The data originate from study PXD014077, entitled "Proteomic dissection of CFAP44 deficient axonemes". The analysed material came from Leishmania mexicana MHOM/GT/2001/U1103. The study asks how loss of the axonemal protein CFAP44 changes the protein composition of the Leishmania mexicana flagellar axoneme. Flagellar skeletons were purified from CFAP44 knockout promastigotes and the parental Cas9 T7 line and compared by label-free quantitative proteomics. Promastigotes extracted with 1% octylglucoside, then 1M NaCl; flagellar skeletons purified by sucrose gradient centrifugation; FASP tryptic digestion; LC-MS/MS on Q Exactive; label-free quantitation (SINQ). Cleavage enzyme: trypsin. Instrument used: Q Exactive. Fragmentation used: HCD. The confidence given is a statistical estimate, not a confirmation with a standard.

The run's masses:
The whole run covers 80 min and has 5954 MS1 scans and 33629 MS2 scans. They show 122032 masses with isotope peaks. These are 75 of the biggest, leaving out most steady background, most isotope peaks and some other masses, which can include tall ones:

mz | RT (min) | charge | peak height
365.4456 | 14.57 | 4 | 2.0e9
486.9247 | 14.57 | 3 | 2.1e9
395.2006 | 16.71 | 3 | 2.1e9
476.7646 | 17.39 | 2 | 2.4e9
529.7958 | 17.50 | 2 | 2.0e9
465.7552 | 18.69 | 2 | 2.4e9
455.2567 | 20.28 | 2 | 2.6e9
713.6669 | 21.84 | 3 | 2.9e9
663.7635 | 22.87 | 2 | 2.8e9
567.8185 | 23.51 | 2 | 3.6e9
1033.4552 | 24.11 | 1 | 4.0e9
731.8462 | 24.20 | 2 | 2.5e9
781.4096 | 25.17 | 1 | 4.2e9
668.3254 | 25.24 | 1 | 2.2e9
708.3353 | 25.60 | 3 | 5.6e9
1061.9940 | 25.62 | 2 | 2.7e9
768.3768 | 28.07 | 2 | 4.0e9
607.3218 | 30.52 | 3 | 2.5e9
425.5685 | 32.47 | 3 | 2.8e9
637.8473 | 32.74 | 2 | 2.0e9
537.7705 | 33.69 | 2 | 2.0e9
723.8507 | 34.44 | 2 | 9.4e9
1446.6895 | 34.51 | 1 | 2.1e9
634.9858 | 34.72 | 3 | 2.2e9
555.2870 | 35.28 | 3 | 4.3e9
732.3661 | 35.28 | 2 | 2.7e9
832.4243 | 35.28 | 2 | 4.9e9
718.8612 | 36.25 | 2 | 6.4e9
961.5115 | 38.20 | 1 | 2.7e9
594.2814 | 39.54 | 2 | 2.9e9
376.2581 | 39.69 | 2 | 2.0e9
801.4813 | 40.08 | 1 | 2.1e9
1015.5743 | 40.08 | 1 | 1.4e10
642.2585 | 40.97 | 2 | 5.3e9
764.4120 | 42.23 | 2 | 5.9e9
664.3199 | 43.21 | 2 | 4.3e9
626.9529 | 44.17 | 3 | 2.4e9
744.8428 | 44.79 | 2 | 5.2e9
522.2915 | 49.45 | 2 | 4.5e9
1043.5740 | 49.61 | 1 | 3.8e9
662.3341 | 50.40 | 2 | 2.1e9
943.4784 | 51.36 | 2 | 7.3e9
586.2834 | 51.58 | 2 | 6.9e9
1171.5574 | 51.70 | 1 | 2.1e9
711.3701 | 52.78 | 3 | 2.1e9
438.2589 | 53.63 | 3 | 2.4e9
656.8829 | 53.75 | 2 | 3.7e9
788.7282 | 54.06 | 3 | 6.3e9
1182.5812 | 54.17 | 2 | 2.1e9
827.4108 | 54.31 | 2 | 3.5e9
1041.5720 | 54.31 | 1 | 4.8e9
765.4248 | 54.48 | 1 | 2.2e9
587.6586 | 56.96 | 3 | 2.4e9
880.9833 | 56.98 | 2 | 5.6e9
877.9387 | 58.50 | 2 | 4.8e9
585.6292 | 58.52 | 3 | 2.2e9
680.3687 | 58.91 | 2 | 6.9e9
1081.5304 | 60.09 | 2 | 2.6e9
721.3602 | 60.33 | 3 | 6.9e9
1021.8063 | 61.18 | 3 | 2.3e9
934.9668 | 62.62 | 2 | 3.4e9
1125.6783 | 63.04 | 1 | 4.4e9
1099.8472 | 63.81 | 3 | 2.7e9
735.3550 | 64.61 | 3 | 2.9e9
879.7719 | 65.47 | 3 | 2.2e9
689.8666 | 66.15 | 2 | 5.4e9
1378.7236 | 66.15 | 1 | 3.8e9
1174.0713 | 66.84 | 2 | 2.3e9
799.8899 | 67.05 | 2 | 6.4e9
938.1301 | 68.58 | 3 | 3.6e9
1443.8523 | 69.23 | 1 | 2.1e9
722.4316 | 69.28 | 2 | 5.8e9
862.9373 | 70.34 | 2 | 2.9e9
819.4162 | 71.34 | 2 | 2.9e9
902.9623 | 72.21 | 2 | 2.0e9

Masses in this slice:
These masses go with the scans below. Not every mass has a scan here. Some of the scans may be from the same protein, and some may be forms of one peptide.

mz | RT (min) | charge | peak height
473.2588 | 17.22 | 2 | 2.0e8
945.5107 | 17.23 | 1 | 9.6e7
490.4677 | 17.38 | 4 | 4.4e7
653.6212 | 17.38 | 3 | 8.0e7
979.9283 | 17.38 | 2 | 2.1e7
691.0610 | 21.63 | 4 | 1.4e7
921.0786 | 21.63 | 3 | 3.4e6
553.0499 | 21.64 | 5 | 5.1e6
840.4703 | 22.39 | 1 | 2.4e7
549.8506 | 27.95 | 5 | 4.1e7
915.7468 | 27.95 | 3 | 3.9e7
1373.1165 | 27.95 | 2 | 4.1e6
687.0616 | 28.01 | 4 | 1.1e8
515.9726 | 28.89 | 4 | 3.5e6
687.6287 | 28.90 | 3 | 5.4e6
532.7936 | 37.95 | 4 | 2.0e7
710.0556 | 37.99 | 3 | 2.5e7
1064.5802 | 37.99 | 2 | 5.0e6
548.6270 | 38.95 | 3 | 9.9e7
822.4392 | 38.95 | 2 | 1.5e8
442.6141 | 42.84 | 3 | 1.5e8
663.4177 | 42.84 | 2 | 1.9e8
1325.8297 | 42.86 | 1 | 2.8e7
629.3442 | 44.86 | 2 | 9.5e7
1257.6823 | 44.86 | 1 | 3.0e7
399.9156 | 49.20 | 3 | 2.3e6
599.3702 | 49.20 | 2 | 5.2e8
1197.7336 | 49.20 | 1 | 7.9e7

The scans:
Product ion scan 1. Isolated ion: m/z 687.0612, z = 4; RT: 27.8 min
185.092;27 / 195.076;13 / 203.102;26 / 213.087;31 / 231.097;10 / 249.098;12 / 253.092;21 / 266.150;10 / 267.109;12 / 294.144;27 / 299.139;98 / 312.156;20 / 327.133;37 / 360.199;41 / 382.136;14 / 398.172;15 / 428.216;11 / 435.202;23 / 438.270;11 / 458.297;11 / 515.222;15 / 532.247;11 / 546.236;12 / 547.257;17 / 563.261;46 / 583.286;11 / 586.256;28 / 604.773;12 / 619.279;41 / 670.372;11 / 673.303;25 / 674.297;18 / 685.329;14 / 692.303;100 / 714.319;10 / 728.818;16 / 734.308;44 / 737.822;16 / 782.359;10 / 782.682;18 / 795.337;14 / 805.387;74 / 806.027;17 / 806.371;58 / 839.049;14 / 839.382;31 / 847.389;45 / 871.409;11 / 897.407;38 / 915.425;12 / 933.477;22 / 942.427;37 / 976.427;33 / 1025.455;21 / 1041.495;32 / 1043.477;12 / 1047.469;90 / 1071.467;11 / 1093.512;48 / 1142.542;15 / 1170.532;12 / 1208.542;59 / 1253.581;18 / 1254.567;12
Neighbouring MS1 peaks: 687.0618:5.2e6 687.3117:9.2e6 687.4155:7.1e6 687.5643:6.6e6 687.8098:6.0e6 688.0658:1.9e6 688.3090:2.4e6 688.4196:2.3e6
Sequences that fit:
1. ETVAQRDDQLDEHDC[Carbamidomethyl]KIEQMER 99%
From: Uncharacterized protein (LMXM_23_0080, E9AW08)
Fragment ions: 692.303 y5, 805.387 y6, 1208.542 y9, 1093.512 y8, 563.261 y4, 897.407 b8-H2O, 213.087 b2-H2O, 839.382 y20+++ isotope, 203.102 a2, 673.303 y10++, 435.202 y3, 933.477 y7, 253.092 int. HD, 1025.455 b9-H2O, 312.156 b3-H2O, 1253.581 b11-H2O, 674.297 y5-H2O, 806.027 y19+++, 547.257 y8++, 728.818 y11-H2O++, 737.822 y11++, 515.222 int. QRDD, 839.049 y20+++, 382.136 int. DEH, 795.337 y12++, 1043.477 b9, 604.773 y9++, 1254.567 b11-NH3, 915.425 b8, 267.109 int. EH, 249.098 int. EH-H2O, 546.236 y4-NH3, 231.097 b2

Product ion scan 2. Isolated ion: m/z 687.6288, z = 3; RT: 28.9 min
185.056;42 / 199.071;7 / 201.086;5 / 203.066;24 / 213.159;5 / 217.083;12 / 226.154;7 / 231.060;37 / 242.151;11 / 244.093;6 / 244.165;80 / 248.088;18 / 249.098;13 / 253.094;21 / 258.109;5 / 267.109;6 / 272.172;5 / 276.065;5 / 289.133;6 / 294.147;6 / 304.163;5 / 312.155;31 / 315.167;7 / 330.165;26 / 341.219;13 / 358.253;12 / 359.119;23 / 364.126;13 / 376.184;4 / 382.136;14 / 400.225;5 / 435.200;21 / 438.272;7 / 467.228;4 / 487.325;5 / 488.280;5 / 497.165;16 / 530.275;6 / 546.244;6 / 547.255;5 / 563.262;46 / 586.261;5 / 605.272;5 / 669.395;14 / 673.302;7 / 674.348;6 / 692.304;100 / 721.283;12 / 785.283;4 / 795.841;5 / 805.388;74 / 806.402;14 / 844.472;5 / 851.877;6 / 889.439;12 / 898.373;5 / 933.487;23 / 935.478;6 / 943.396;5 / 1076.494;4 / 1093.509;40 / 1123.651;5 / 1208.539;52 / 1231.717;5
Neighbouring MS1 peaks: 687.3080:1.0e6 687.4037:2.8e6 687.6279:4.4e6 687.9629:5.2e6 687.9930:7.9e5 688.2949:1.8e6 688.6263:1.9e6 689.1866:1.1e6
Relative to scan 1, this peptide measures about 684.35 Da lighter. The peaks in common include scan 1's y4, y5, y6, y7, y8, y8++, y9 and y10++. Shifted by that mass: scan 1's b9 to 359.119 (b3 here).
Sequences that fit:
1. DDQLDEHDC[Carbamidomethyl]KIEQMER 99%
From: Uncharacterized protein (LMXM_23_0080, E9AW08)
Fragment ions: 692.304 y5, 805.388 y6, 1208.539 y9, 563.262 y4, 1093.509 y8, 231.060 b2, 203.066 a2, 933.487 y7, 359.119 b3, 253.094 int. HD, 435.200 y3, 497.165 int. DEHD, 382.136 int. DEH, 249.098 int. EH-H2O, 364.126 int. DEH-H2O, 242.151 int. QL, 673.302 y10++, 289.133 int. C[Carbamidomethyl]K, 244.093 int. DQ, 851.877 y13++, 267.109 int. EH, 547.255 y8++, 304.163 y2, 258.109 int. EQ, 276.065 int. DC[Carbamidomethyl], 1076.494 y8-NH3

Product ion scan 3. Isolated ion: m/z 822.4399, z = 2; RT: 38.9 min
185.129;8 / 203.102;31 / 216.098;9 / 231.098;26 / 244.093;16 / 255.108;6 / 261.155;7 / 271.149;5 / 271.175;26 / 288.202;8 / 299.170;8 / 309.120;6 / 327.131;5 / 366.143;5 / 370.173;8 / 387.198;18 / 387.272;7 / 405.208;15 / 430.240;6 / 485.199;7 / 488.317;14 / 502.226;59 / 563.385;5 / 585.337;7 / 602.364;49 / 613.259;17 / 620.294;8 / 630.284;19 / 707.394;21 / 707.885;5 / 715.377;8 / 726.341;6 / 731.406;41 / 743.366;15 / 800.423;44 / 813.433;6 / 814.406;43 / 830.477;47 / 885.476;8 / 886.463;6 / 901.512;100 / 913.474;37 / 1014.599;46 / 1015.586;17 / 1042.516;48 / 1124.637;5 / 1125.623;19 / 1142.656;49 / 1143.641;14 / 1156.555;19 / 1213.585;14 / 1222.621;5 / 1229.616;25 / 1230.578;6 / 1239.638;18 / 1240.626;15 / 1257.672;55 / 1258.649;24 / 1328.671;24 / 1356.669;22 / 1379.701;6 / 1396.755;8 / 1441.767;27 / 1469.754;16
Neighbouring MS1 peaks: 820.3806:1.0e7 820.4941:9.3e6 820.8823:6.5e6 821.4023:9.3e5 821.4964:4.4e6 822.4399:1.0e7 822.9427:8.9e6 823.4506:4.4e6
Sequences that fit:
1. TERDQLAVENTVLR 99%
From: Uncharacterized protein (LMXM_23_0080, E9AW08)
Fragment ions: 901.512 y8, 502.226 b4, 1257.672 y11, 602.364 y5, 1142.656 y10, 1042.516 b9, 830.477 y7, 1014.599 y9, 814.406 b7, 731.406 y6, 913.474 b8, 203.102 a2, 1441.767 a13, 231.098 b2, 271.175 y2-NH3, 1356.669 b12, 707.394 y12++, 1125.623 y10-NH3, 630.284 b5, 1156.555 b10, 387.198 b3, 613.259 b5-NH3, 1469.754 b13, 244.093 int. DQ, 743.366 b6, 488.317 y4, 216.098 int. NT, 288.202 y2, 885.476 a8, 1396.755 y12-NH3, 185.129 int. LA, 620.294 b11-H2O++, 715.377 a6, 370.173 b3-NH3, 585.337 y5-NH3, 485.199 b4-NH3, 387.272 y3, 726.341 b6-NH3, 813.433 precursor-H2O++, 1124.637 y10-H2O

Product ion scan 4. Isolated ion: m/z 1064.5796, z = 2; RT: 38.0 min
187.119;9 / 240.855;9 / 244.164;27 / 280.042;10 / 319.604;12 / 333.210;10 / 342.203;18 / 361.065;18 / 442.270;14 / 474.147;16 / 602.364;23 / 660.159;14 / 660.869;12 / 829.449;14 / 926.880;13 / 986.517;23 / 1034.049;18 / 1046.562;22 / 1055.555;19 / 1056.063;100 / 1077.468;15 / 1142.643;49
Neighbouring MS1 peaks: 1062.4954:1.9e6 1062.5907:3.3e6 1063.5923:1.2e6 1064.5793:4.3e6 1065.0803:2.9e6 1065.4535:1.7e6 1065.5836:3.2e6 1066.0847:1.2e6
Compared with scan 3, the neutral mass is about 484.28 Da heavier. The peaks in common include scan 3's y5 and y10. Shifted by that mass: that scan's b4 to 986.517 (b8 here).
Sequences that fit:
1. SQLRTERDQLAVENTVLR 60%
From: Uncharacterized protein (LMXM_23_0080, E9AW08), if the peptide is right
Fragment ions: 1056.063 precursor-NH3++, 1142.643 y10, 986.517 b8, 602.364 y5, 1055.555 precursor-H2O++

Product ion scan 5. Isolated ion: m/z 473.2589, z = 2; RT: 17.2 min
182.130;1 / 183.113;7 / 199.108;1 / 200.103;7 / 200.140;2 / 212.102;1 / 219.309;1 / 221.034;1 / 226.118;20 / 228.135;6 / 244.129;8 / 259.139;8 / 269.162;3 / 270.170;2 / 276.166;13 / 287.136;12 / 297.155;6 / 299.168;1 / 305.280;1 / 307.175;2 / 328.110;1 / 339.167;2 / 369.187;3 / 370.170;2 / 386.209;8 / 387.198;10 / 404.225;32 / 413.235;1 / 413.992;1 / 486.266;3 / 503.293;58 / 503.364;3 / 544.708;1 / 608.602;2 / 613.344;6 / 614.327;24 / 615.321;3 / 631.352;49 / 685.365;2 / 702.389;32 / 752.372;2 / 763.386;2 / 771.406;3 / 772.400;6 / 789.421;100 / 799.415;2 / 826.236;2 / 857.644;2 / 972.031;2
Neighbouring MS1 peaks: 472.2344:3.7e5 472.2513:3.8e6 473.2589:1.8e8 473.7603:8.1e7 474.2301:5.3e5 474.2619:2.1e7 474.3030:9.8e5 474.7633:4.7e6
Sequences that fit:
1. GVSAQVQTR 99%
From: Uncharacterized protein (LMXM_23_0080, E9AW08)
Fragment ions: 789.421 y7, 503.293 y4, 631.352 y5, 404.225 y3, 702.389 y6, 614.327 y5-NH3, 226.118 b3-H2O, 276.166 y2, 287.136 int. SAQ, 387.198 y3-NH3, 259.139 y2-NH3, 244.129 b3, 200.103 int. AQ, 228.135 int. QV, 772.400 y7-NH3, 297.155 b4-H2O, 613.344 y5-H2O, 486.266 y4-NH3, 771.406 b8, 685.365 y6-NH3, 200.140 int. QV-CO, 307.175 y5-H2O++

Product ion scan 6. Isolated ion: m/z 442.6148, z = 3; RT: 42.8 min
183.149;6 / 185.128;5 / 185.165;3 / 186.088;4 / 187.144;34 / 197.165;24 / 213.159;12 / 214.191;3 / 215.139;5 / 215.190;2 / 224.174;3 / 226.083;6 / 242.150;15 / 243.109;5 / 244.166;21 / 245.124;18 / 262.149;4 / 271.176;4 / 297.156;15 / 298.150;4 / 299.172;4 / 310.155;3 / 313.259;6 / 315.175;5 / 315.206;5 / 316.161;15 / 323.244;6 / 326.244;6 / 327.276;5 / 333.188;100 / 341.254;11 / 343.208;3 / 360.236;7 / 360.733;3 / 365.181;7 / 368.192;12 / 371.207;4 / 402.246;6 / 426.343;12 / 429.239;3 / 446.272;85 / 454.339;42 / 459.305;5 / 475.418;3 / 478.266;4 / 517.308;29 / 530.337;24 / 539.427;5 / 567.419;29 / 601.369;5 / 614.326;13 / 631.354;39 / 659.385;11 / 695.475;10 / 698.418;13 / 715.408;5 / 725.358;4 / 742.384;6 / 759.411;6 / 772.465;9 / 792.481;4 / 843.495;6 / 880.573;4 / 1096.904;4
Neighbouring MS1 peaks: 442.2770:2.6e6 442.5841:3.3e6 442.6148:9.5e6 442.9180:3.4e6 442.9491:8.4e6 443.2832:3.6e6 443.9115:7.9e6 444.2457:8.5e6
Sequences that fit:
1. KIVILQNAIASR 99%
From: Uncharacterized protein (LMXM_23_0080, E9AW08)
Fragment ions: 333.188 y3, 446.272 y4, 454.339 b4, 631.354 y6, 517.308 y5, 567.419 b5, 245.124 y2-NH3, 316.161 y3-NH3, 242.150 int. LQ, 614.326 y6-NH3, 213.159 int. IV, 426.343 a4, 341.254 b3, 695.475 b6, 326.244 int. IVI, 313.259 a3, 323.244 b3-H2O, 759.411 y7, 742.384 y7-NH3, 185.128 int. AI, 539.427 a5, 243.109 int. QN, 315.175 y3-H2O, 262.149 y2, 186.088 int. NA, 880.573 b8, 299.172 int. NAI, 371.207 y7-H2O++, 214.191 a2, 429.239 y4-NH3, 224.174 b2-H2O, 185.165 int. IV-CO
Apparently also in the isolation window: WPAQALEAVGRK, 3+, precursor 442.58. Ions: 360.236 y3, 459.305 y4, 530.337 y5, 659.385 y6, 772.465 y7

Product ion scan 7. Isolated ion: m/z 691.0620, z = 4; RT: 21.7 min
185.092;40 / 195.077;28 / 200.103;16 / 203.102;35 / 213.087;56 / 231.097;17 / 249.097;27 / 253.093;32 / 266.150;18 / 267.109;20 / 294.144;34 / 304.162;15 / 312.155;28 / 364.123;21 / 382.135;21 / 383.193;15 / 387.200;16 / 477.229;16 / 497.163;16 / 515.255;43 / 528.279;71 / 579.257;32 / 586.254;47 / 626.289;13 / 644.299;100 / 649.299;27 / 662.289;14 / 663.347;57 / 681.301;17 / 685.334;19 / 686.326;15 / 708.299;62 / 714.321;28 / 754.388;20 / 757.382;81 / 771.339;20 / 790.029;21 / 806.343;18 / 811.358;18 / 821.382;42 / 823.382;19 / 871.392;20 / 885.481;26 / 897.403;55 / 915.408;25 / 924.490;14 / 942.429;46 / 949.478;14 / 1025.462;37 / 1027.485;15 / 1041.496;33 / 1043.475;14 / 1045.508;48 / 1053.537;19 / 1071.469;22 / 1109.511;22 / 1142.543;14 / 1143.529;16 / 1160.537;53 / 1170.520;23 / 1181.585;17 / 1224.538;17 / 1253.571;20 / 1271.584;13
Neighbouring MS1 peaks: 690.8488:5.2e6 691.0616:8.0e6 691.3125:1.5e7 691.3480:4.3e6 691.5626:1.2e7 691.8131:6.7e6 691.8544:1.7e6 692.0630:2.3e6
Relative to scan 1, this peptide measures about 16.00 Da heavier. The peaks in common include scan 1's b2, b8 and b9. Moved by the same mass: scan 1's y4 to 579.257, y5 to 708.299, y6 to 821.382, y7 to 949.478, y8 to 1109.511.
Sequences that fit:
1. ETVAQRDDQLDEHDC[Carbamidomethyl]KIEQM[Oxidation]ER 99%
From: Uncharacterized protein (LMXM_23_0080, E9AW08)
Fragment ions: 644.299 y5-CH4SO, 757.382 y6-CH4SO, 708.299 y5, 213.087 b2-H2O, 897.403 b8-H2O, 1160.537 y9-CH4SO, 1045.508 y8-CH4SO, 515.255 y4-CH4SO, 821.382 y6, 1025.462 b9-H2O, 203.102 a2, 579.257 y4, 312.155 b3-H2O, 649.299 y10-CH4SO++, 885.481 y7-CH4SO, 915.408 b8, 1109.511 y8, 364.123 int. DEH-H2O, 382.135 int. DEH, 1253.571 b11-H2O, 811.358 y19+++, 1224.538 y9, 231.097 b2, 681.301 y10++, 497.163 int. DEHD, 387.200 y3-CH4SO, 383.193 b4-H2O, 304.162 y2, 949.478 y7, 1043.475 b9, 1271.584 b11

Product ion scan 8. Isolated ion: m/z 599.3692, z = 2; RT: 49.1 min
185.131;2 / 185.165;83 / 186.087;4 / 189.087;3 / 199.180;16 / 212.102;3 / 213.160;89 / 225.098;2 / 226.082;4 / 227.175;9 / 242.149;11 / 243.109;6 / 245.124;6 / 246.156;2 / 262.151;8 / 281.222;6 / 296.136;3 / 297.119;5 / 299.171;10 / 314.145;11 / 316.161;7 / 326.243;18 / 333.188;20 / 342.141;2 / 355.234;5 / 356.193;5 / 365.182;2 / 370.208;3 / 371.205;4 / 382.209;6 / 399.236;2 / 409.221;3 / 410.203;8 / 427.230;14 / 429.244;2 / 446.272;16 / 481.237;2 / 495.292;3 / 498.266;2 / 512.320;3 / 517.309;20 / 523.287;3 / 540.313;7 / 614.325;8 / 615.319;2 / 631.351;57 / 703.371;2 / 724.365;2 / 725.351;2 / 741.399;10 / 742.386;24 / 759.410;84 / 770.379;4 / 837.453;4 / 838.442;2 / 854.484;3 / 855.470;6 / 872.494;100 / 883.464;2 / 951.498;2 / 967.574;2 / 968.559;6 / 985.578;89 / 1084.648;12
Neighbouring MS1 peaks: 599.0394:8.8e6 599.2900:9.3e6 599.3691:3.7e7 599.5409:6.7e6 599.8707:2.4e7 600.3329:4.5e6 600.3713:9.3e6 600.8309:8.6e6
Against scan 6, the neutral mass is about 128.10 Da lighter. Shared peaks include scan 6's y2, y3, y4, y5, y6 and y7. Moved by the same mass: scan 6's b3 to 213.160 (b2 here), b4 to 326.243 (b3 here).
Sequences that fit:
1. IVILQNAIASR 99%
From: Uncharacterized protein (LMXM_23_0080, E9AW08)
Fragment ions: 872.494 y8, 213.160 b2, 985.578 y9, 759.410 y7, 185.165 a2, 631.351 y6, 742.386 y7-NH3, 333.188 y3, 517.309 y5, 326.243 b3, 446.272 y4, 199.180 int. IL-CO, 427.230 int. LQNA, 1084.648 y10, 242.149 int. LQ, 314.145 int. QNA, 299.171 int. NAI, 741.399 y7-H2O, 227.175 int. IL, 262.151 y2, 614.325 y6-NH3, 316.161 y3-NH3, 243.109 int. QN, 245.124 y2-NH3, 855.470 y8-NH3, 968.559 y9-NH3, 355.234 int. ILQ, 356.193 int. LQN, 186.087 int. NA, 371.205 y7-H2O++, 370.208 int. NAIA, 854.484 y8-H2O, 429.244 y4-NH3, 967.574 y9-H2O

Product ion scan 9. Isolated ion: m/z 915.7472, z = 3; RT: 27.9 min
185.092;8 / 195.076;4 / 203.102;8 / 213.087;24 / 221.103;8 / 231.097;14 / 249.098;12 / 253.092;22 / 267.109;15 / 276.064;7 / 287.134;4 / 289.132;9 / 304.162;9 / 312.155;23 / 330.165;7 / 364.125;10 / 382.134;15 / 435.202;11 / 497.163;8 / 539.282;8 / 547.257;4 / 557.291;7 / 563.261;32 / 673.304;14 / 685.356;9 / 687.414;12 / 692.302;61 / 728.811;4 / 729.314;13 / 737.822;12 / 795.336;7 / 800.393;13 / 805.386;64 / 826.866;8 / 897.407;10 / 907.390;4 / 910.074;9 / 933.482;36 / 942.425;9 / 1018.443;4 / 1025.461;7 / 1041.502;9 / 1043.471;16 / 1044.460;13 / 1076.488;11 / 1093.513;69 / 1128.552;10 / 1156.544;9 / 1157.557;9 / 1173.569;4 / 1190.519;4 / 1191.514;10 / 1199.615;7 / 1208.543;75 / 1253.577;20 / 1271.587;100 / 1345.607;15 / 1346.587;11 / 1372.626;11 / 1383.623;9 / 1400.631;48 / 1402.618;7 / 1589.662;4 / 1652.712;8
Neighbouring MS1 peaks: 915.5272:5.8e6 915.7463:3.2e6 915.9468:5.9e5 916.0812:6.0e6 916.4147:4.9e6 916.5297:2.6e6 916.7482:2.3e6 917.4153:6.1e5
The same neutral mass as scan 1, in a different charge state and at about the same time. Recurring here: scan 1's y6, y7, y8, y8++, y9, y10++, y11++ and y12++.
Sequences that fit:
1. ETVAQRDDQLDEHDC[Carbamidomethyl]KIEQMER 99%
From: Uncharacterized protein (LMXM_23_0080, E9AW08)
Fragment ions: 1271.587 b11, 1208.543 y9, 1093.513 y8, 805.386 y6, 692.302 y5, 1400.631 b12, 933.482 y7, 563.261 y4, 213.087 b2-H2O, 312.155 b3-H2O, 253.092 int. HD, 1253.577 b11-H2O, 1043.471 b9, 382.134 int. DEH, 1345.607 y10, 267.109 int. EH, 231.097 b2, 673.304 y10++, 800.393 b7, 729.314 y11-NH3++, 249.098 int. EH-H2O, 737.822 y11++, 1372.626 a12, 1076.488 y8-NH3, 435.202 y3, 364.125 int. DEH-H2O, 897.407 b8-H2O, 1191.514 y9-NH3, 1157.557 b10 isotope, 1156.544 b10, 289.132 int. C[Carbamidomethyl]K, 910.074 precursor-NH3+++, 685.356 b6, 304.162 y2, 826.866 b14++, 203.102 a2, 497.163 int. DEHD, 1652.712 b14, 330.165 b3, 1025.461 b9-H2O, 795.336 y12++, 276.064 int. DC[Carbamidomethyl], 728.811 y11-H2O++, 1190.519 y9-H2O, 907.390 y14-NH3++, 287.134 y2-NH3, 547.257 y8++, 1589.662 y12

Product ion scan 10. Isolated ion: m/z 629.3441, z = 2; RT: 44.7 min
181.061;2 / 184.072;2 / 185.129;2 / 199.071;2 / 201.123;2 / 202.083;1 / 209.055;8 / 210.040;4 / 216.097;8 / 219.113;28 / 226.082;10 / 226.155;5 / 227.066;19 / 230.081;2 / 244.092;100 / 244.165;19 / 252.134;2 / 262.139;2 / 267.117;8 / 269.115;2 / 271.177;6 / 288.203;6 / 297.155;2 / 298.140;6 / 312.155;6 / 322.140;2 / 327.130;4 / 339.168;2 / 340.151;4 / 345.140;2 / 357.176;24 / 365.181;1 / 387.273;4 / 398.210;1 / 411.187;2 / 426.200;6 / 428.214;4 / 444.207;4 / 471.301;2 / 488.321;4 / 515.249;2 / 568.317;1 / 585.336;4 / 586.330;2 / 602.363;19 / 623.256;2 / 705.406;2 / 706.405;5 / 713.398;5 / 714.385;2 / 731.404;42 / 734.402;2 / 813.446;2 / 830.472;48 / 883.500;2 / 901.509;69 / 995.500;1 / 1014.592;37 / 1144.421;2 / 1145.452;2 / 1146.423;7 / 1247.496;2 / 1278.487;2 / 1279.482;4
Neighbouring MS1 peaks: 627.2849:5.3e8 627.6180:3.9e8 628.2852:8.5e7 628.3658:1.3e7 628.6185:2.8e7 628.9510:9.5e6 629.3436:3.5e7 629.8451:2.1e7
Compared with scan 3, the neutral mass is about 386.19 Da lighter. The peaks in common include scan 3's y2, y3, y4, y5, y6, y7, y8 and y9. Shifted by that mass: that scan's b5 to 244.092 (b2 here), b6 to 357.176 (b3 here), b7 to 428.214 (b4 here).
Sequences that fit:
1. DQLAVENTVLR 99%
From: Uncharacterized protein (LMXM_23_0080, E9AW08)
Fragment ions: 244.092 b2, 901.509 y8, 830.472 y7, 731.404 y6, 1014.592 y9, 357.176 b3, 602.363 y5, 227.066 b2-NH3, 226.082 b2-H2O, 216.097 a2, 288.203 y2, 271.177 y2-NH3, 713.398 y6-H2O, 340.151 b3-NH3, 428.214 b4, 387.273 y3, 327.130 int. ENT-H2O, 488.321 y4, 585.336 y5-NH3, 444.207 int. VENT, 185.129 int. LA, 345.140 int. ENT, 201.123 int. TV, 883.500 y8-H2O, 411.187 b4-NH3, 339.168 b3-H2O, 813.446 y7-NH3

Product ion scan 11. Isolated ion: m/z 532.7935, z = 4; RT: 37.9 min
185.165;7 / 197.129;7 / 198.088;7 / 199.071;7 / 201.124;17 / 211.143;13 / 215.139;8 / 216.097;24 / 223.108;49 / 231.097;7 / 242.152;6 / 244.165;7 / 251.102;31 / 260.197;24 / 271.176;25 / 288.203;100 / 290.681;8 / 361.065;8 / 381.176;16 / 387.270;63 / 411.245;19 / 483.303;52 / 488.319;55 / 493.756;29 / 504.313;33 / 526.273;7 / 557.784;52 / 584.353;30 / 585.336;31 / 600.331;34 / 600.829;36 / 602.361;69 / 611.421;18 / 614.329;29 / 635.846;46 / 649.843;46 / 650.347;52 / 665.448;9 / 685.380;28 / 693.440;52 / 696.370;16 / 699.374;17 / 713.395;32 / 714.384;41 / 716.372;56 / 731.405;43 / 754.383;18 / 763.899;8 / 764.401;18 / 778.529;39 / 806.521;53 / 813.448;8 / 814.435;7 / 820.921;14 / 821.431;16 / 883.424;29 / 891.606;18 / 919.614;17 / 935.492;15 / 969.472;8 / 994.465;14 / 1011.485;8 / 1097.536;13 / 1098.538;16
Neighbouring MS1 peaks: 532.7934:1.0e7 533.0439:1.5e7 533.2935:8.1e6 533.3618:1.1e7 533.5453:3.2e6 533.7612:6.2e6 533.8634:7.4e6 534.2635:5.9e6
Compared with scan 3, this peptide measures about 484.28 Da heavier. Recurring here: scan 3's y2, y3, y4, y5 and y6.
Sequences that fit:
1. SQLRTERDQLAVENTVLR 99%
From: Uncharacterized protein (LMXM_23_0080, E9AW08)
Fragment ions: 288.203 y2, 602.361 y5, 387.270 y3, 488.319 y4, 557.784 b9++, 650.347 b11++ isotope, 649.843 b11++, 731.405 y6, 714.384 y6-NH3, 713.395 y6-H2O, 585.336 y5-NH3, 584.353 y5-H2O, 614.329 b10++, 493.756 b8++, 271.176 y2-NH3, 216.097 b2, 699.374 b12++, 201.124 int. TV, 1098.538 b9-NH3 isotope, 820.921 b14++, 1097.536 b9-NH3, 763.899 b13++, 969.472 b8-NH3, 813.448 y7-NH3, 198.088 b2-H2O, 231.097 int. TE, 199.071 b2-NH3

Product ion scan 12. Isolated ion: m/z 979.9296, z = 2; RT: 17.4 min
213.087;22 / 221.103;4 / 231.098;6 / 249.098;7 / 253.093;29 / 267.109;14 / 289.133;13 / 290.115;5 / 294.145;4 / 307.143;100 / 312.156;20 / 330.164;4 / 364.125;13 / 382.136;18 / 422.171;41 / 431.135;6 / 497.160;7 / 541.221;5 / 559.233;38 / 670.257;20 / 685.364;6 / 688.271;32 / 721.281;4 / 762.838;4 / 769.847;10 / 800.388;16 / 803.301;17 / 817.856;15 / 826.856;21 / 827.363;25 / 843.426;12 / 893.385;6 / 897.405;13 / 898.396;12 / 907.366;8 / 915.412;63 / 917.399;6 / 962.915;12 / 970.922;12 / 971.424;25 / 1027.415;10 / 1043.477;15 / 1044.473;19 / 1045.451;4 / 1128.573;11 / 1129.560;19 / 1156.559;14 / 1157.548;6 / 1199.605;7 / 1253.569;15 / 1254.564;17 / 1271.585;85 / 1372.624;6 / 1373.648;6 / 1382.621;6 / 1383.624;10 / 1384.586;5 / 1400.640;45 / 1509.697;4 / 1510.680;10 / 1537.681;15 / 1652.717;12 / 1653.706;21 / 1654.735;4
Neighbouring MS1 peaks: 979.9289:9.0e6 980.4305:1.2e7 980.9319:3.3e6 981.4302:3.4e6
Relative to scan 1, this peptide measures about 786.37 Da lighter. Recurring here: scan 1's b2, b8 and b9. Moved by the same mass: scan 1's y8 to 307.143 (y2 here), y9 to 422.171 (y3 here).
Sequences that fit:
1. ETVAQRDDQLDEHDC[Carbamidomethyl]K 99%
From: Uncharacterized protein (LMXM_23_0080, E9AW08)
Fragment ions: 307.143 y2, 1271.585 b11, 915.412 b8, 1400.640 b12, 422.171 y3, 559.233 y4, 688.271 y5, 253.093 int. HD, 827.363 b14++ isotope, 971.424 precursor-NH3++, 213.087 b2-H2O, 826.856 b14++, 1653.706 b14 isotope, 670.257 y5-H2O, 312.156 b3-H2O, 1044.473 b9 isotope, 382.136 int. DEH, 803.301 y6, 1254.564 b11-NH3, 800.388 b7, 1043.477 b9, 1537.681 b13, 817.856 b14-H2O++, 1253.569 b11-H2O, 267.109 int. EH, 1156.559 b10, 289.133 y2-H2O, 364.125 int. DEH-H2O, 897.405 b8-H2O, 970.922 precursor-H2O++, 898.396 b8-NH3, 1652.717 b14, 1027.415 y8-NH3, 497.160 int. DEHD, 249.098 int. EH-H2O, 685.364 b6, 231.098 b2, 1382.621 b12-H2O, 290.115 y2-NH3, 541.221 y4-H2O, 1509.697 a13, 330.164 b3

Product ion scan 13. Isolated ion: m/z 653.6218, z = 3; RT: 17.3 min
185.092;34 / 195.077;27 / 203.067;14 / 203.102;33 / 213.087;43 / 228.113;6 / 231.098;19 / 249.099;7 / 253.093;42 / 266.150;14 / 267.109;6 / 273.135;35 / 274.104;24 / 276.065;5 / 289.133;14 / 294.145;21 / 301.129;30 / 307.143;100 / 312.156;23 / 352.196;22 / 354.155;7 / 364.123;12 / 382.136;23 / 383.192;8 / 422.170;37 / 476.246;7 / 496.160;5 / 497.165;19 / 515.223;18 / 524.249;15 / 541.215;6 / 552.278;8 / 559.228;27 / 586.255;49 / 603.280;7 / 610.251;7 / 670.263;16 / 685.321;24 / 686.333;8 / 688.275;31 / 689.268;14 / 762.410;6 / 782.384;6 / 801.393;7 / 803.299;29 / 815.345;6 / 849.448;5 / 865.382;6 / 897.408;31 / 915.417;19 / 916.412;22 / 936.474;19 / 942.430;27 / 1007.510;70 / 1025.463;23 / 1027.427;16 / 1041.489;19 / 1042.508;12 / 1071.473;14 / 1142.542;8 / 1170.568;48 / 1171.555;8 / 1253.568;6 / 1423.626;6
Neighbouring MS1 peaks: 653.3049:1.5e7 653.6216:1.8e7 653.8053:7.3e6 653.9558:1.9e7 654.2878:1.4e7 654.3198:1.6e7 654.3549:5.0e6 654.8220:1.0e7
The same neutral mass as scan 12, in a different charge state and at about the same time. Recurring here: that scan's b2, b8, y2, y3, y4, y5 and y6.
Sequences that fit:
1. ETVAQRDDQLDEHDC[Carbamidomethyl]K 99%
From: Uncharacterized protein (LMXM_23_0080, E9AW08)
Fragment ions: 307.143 y2, 213.087 b2-H2O, 422.170 y3, 203.102 a2, 688.275 y5, 897.408 b8-H2O, 803.299 y6, 559.228 y4, 382.136 int. DEH, 1025.463 b9-H2O, 312.156 b3-H2O, 231.098 b2, 497.165 int. DEHD, 915.417 b8, 515.223 int. QRDD, 670.263 y5-H2O, 289.133 y2-H2O, 364.123 int. DEH-H2O, 383.192 b4-H2O, 541.215 y4-H2O, 782.384 b7-H2O, 815.345 y13++, 1253.568 b11-H2O
Apparently also in the isolation window: HYASSSTQGLTR, 2+, precursor 654.32. Ions: 301.129 b2, 762.410 y7, 849.448 y8, 936.474 y9, 1007.510 y10, 1170.568 y11

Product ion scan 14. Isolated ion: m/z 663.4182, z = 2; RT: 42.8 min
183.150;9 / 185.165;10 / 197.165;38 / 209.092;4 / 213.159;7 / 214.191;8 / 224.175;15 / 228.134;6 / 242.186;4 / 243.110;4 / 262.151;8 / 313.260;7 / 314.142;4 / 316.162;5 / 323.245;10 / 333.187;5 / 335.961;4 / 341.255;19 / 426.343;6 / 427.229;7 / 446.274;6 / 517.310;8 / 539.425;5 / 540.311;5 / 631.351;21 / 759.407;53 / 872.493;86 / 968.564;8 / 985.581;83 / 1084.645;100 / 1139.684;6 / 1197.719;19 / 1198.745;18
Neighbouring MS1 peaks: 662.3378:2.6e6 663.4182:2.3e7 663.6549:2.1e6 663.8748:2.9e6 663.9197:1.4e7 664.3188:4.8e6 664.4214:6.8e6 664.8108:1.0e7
The same neutral mass as scan 6, in a different charge state and at about the same time. The peaks in common include that scan's b3, y2, y3, y4, y5, y6 and y7.
Sequences that fit:
1. KIVILQNAIASR 99%
From: Uncharacterized protein (LMXM_23_0080, E9AW08)
Fragment ions: 1084.645 y10, 872.493 y8, 985.581 y9, 759.407 y7, 631.351 y6, 1197.719 y11, 341.255 b3, 224.175 b2-H2O, 185.165 int. IV-CO, 323.245 b3-H2O, 517.310 y5, 968.564 y9-NH3, 214.191 a2, 262.151 y2, 427.229 int. LQNA, 313.260 a3, 213.159 int. IV, 446.274 y4, 333.187 y3, 316.162 y3-NH3, 242.186 b2, 243.110 int. QN

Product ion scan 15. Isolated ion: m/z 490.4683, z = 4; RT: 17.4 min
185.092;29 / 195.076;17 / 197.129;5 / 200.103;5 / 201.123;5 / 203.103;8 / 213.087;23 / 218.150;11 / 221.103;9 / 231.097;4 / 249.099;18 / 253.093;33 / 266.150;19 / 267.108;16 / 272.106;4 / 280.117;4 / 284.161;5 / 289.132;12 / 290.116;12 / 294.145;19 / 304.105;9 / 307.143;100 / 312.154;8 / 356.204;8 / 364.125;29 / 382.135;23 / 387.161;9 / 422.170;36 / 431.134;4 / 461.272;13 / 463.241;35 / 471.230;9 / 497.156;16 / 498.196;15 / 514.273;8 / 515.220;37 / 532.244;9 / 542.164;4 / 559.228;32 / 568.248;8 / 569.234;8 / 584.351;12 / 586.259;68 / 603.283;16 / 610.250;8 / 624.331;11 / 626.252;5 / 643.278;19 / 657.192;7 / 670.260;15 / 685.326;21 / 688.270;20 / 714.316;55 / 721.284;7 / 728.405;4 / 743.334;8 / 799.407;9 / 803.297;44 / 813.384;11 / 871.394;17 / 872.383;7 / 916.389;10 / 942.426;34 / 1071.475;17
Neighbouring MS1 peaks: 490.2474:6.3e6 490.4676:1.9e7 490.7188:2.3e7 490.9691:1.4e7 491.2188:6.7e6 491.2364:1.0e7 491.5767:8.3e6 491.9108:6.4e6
Same neutral mass as scan 13, at another charge and at about the same time. Recurring here: that scan's b2, y2, y3, y4, y5 and y6.
Sequences that fit:
1. ETVAQRDDQLDEHDC[Carbamidomethyl]K 99%
From: Uncharacterized protein (LMXM_23_0080, E9AW08)
Fragment ions: 307.143 y2, 803.297 y6, 515.220 int. QRDD, 422.170 y3, 559.228 y4, 364.125 int. DEH-H2O, 213.087 b2-H2O, 382.135 int. DEH, 688.270 y5, 670.260 y5-H2O, 290.116 y2-NH3, 289.132 y2-H2O, 916.389 y7, 387.161 y9+++, 471.230 int. AQRD, 312.154 b3-H2O, 356.204 int. AQR, 203.103 a2, 542.164 int. EHDC[Carbamidomethyl], 231.097 b2, 280.117 y4++

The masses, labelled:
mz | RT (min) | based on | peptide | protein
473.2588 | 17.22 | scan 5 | GVSAQVQTR | Uncharacterized protein (E9AW08)
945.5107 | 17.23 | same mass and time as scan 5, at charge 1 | GVSAQVQTR | Uncharacterized protein (E9AW08)
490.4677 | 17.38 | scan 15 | ETVAQRDDQLDEHDC[Carbamidomethyl]K | Uncharacterized protein (E9AW08)
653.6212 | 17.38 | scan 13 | ETVAQRDDQLDEHDC[Carbamidomethyl]K | Uncharacterized protein (E9AW08)
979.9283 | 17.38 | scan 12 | ETVAQRDDQLDEHDC[Carbamidomethyl]K | Uncharacterized protein (E9AW08)
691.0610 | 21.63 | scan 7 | ETVAQRDDQLDEHDC[Carbamidomethyl]KIEQM[Oxidation]ER | Uncharacterized protein (E9AW08)
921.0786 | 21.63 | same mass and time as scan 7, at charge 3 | ETVAQRDDQLDEHDC[Carbamidomethyl]KIEQM[Oxidation]ER | Uncharacterized protein (E9AW08)
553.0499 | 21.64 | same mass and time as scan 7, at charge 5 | ETVAQRDDQLDEHDC[Carbamidomethyl]KIEQM[Oxidation]ER | Uncharacterized protein (E9AW08)
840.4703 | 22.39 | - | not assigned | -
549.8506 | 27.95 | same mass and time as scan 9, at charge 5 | ETVAQRDDQLDEHDC[Carbamidomethyl]KIEQMER | Uncharacterized protein (E9AW08)
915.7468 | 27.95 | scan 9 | ETVAQRDDQLDEHDC[Carbamidomethyl]KIEQMER | Uncharacterized protein (E9AW08)
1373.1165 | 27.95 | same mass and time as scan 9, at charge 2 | ETVAQRDDQLDEHDC[Carbamidomethyl]KIEQMER | Uncharacterized protein (E9AW08)
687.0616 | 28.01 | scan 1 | ETVAQRDDQLDEHDC[Carbamidomethyl]KIEQMER | Uncharacterized protein (E9AW08)
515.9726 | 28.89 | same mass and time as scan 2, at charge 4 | DDQLDEHDC[Carbamidomethyl]KIEQMER | Uncharacterized protein (E9AW08)
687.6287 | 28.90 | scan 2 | DDQLDEHDC[Carbamidomethyl]KIEQMER | Uncharacterized protein (E9AW08)
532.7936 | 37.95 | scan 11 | SQLRTERDQLAVENTVLR | Uncharacterized protein (E9AW08)
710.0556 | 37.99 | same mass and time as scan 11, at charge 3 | SQLRTERDQLAVENTVLR | Uncharacterized protein (E9AW08)
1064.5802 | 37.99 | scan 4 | SQLRTERDQLAVENTVLR (uncertain) | Uncharacterized protein (E9AW08), if the peptide is right
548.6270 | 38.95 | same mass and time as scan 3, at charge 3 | TERDQLAVENTVLR | Uncharacterized protein (E9AW08)
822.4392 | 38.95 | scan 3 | TERDQLAVENTVLR | Uncharacterized protein (E9AW08)
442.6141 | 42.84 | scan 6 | KIVILQNAIASR | Uncharacterized protein (E9AW08)
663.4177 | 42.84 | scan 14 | KIVILQNAIASR | Uncharacterized protein (E9AW08)
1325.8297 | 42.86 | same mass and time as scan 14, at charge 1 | KIVILQNAIASR | Uncharacterized protein (E9AW08)
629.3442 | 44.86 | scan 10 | DQLAVENTVLR | Uncharacterized protein (E9AW08)
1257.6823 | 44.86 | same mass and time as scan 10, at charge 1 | DQLAVENTVLR | Uncharacterized protein (E9AW08)
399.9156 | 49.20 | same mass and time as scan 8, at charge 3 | IVILQNAIASR | Uncharacterized protein (E9AW08)
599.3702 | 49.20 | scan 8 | IVILQNAIASR | Uncharacterized protein (E9AW08)
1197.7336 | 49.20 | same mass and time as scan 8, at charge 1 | IVILQNAIASR | Uncharacterized protein (E9AW08)

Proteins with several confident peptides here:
- Scans 1, 2, 3, 5, 6, 7, 8, 9, 10, 11, 12, 13, 14 and 15: 9 peptides of Uncharacterized protein (LMXM_23_0080, E9AW08). These scans cover residues 336-378 and 396-413 of its 419 residues. Scan 4 may belong here too.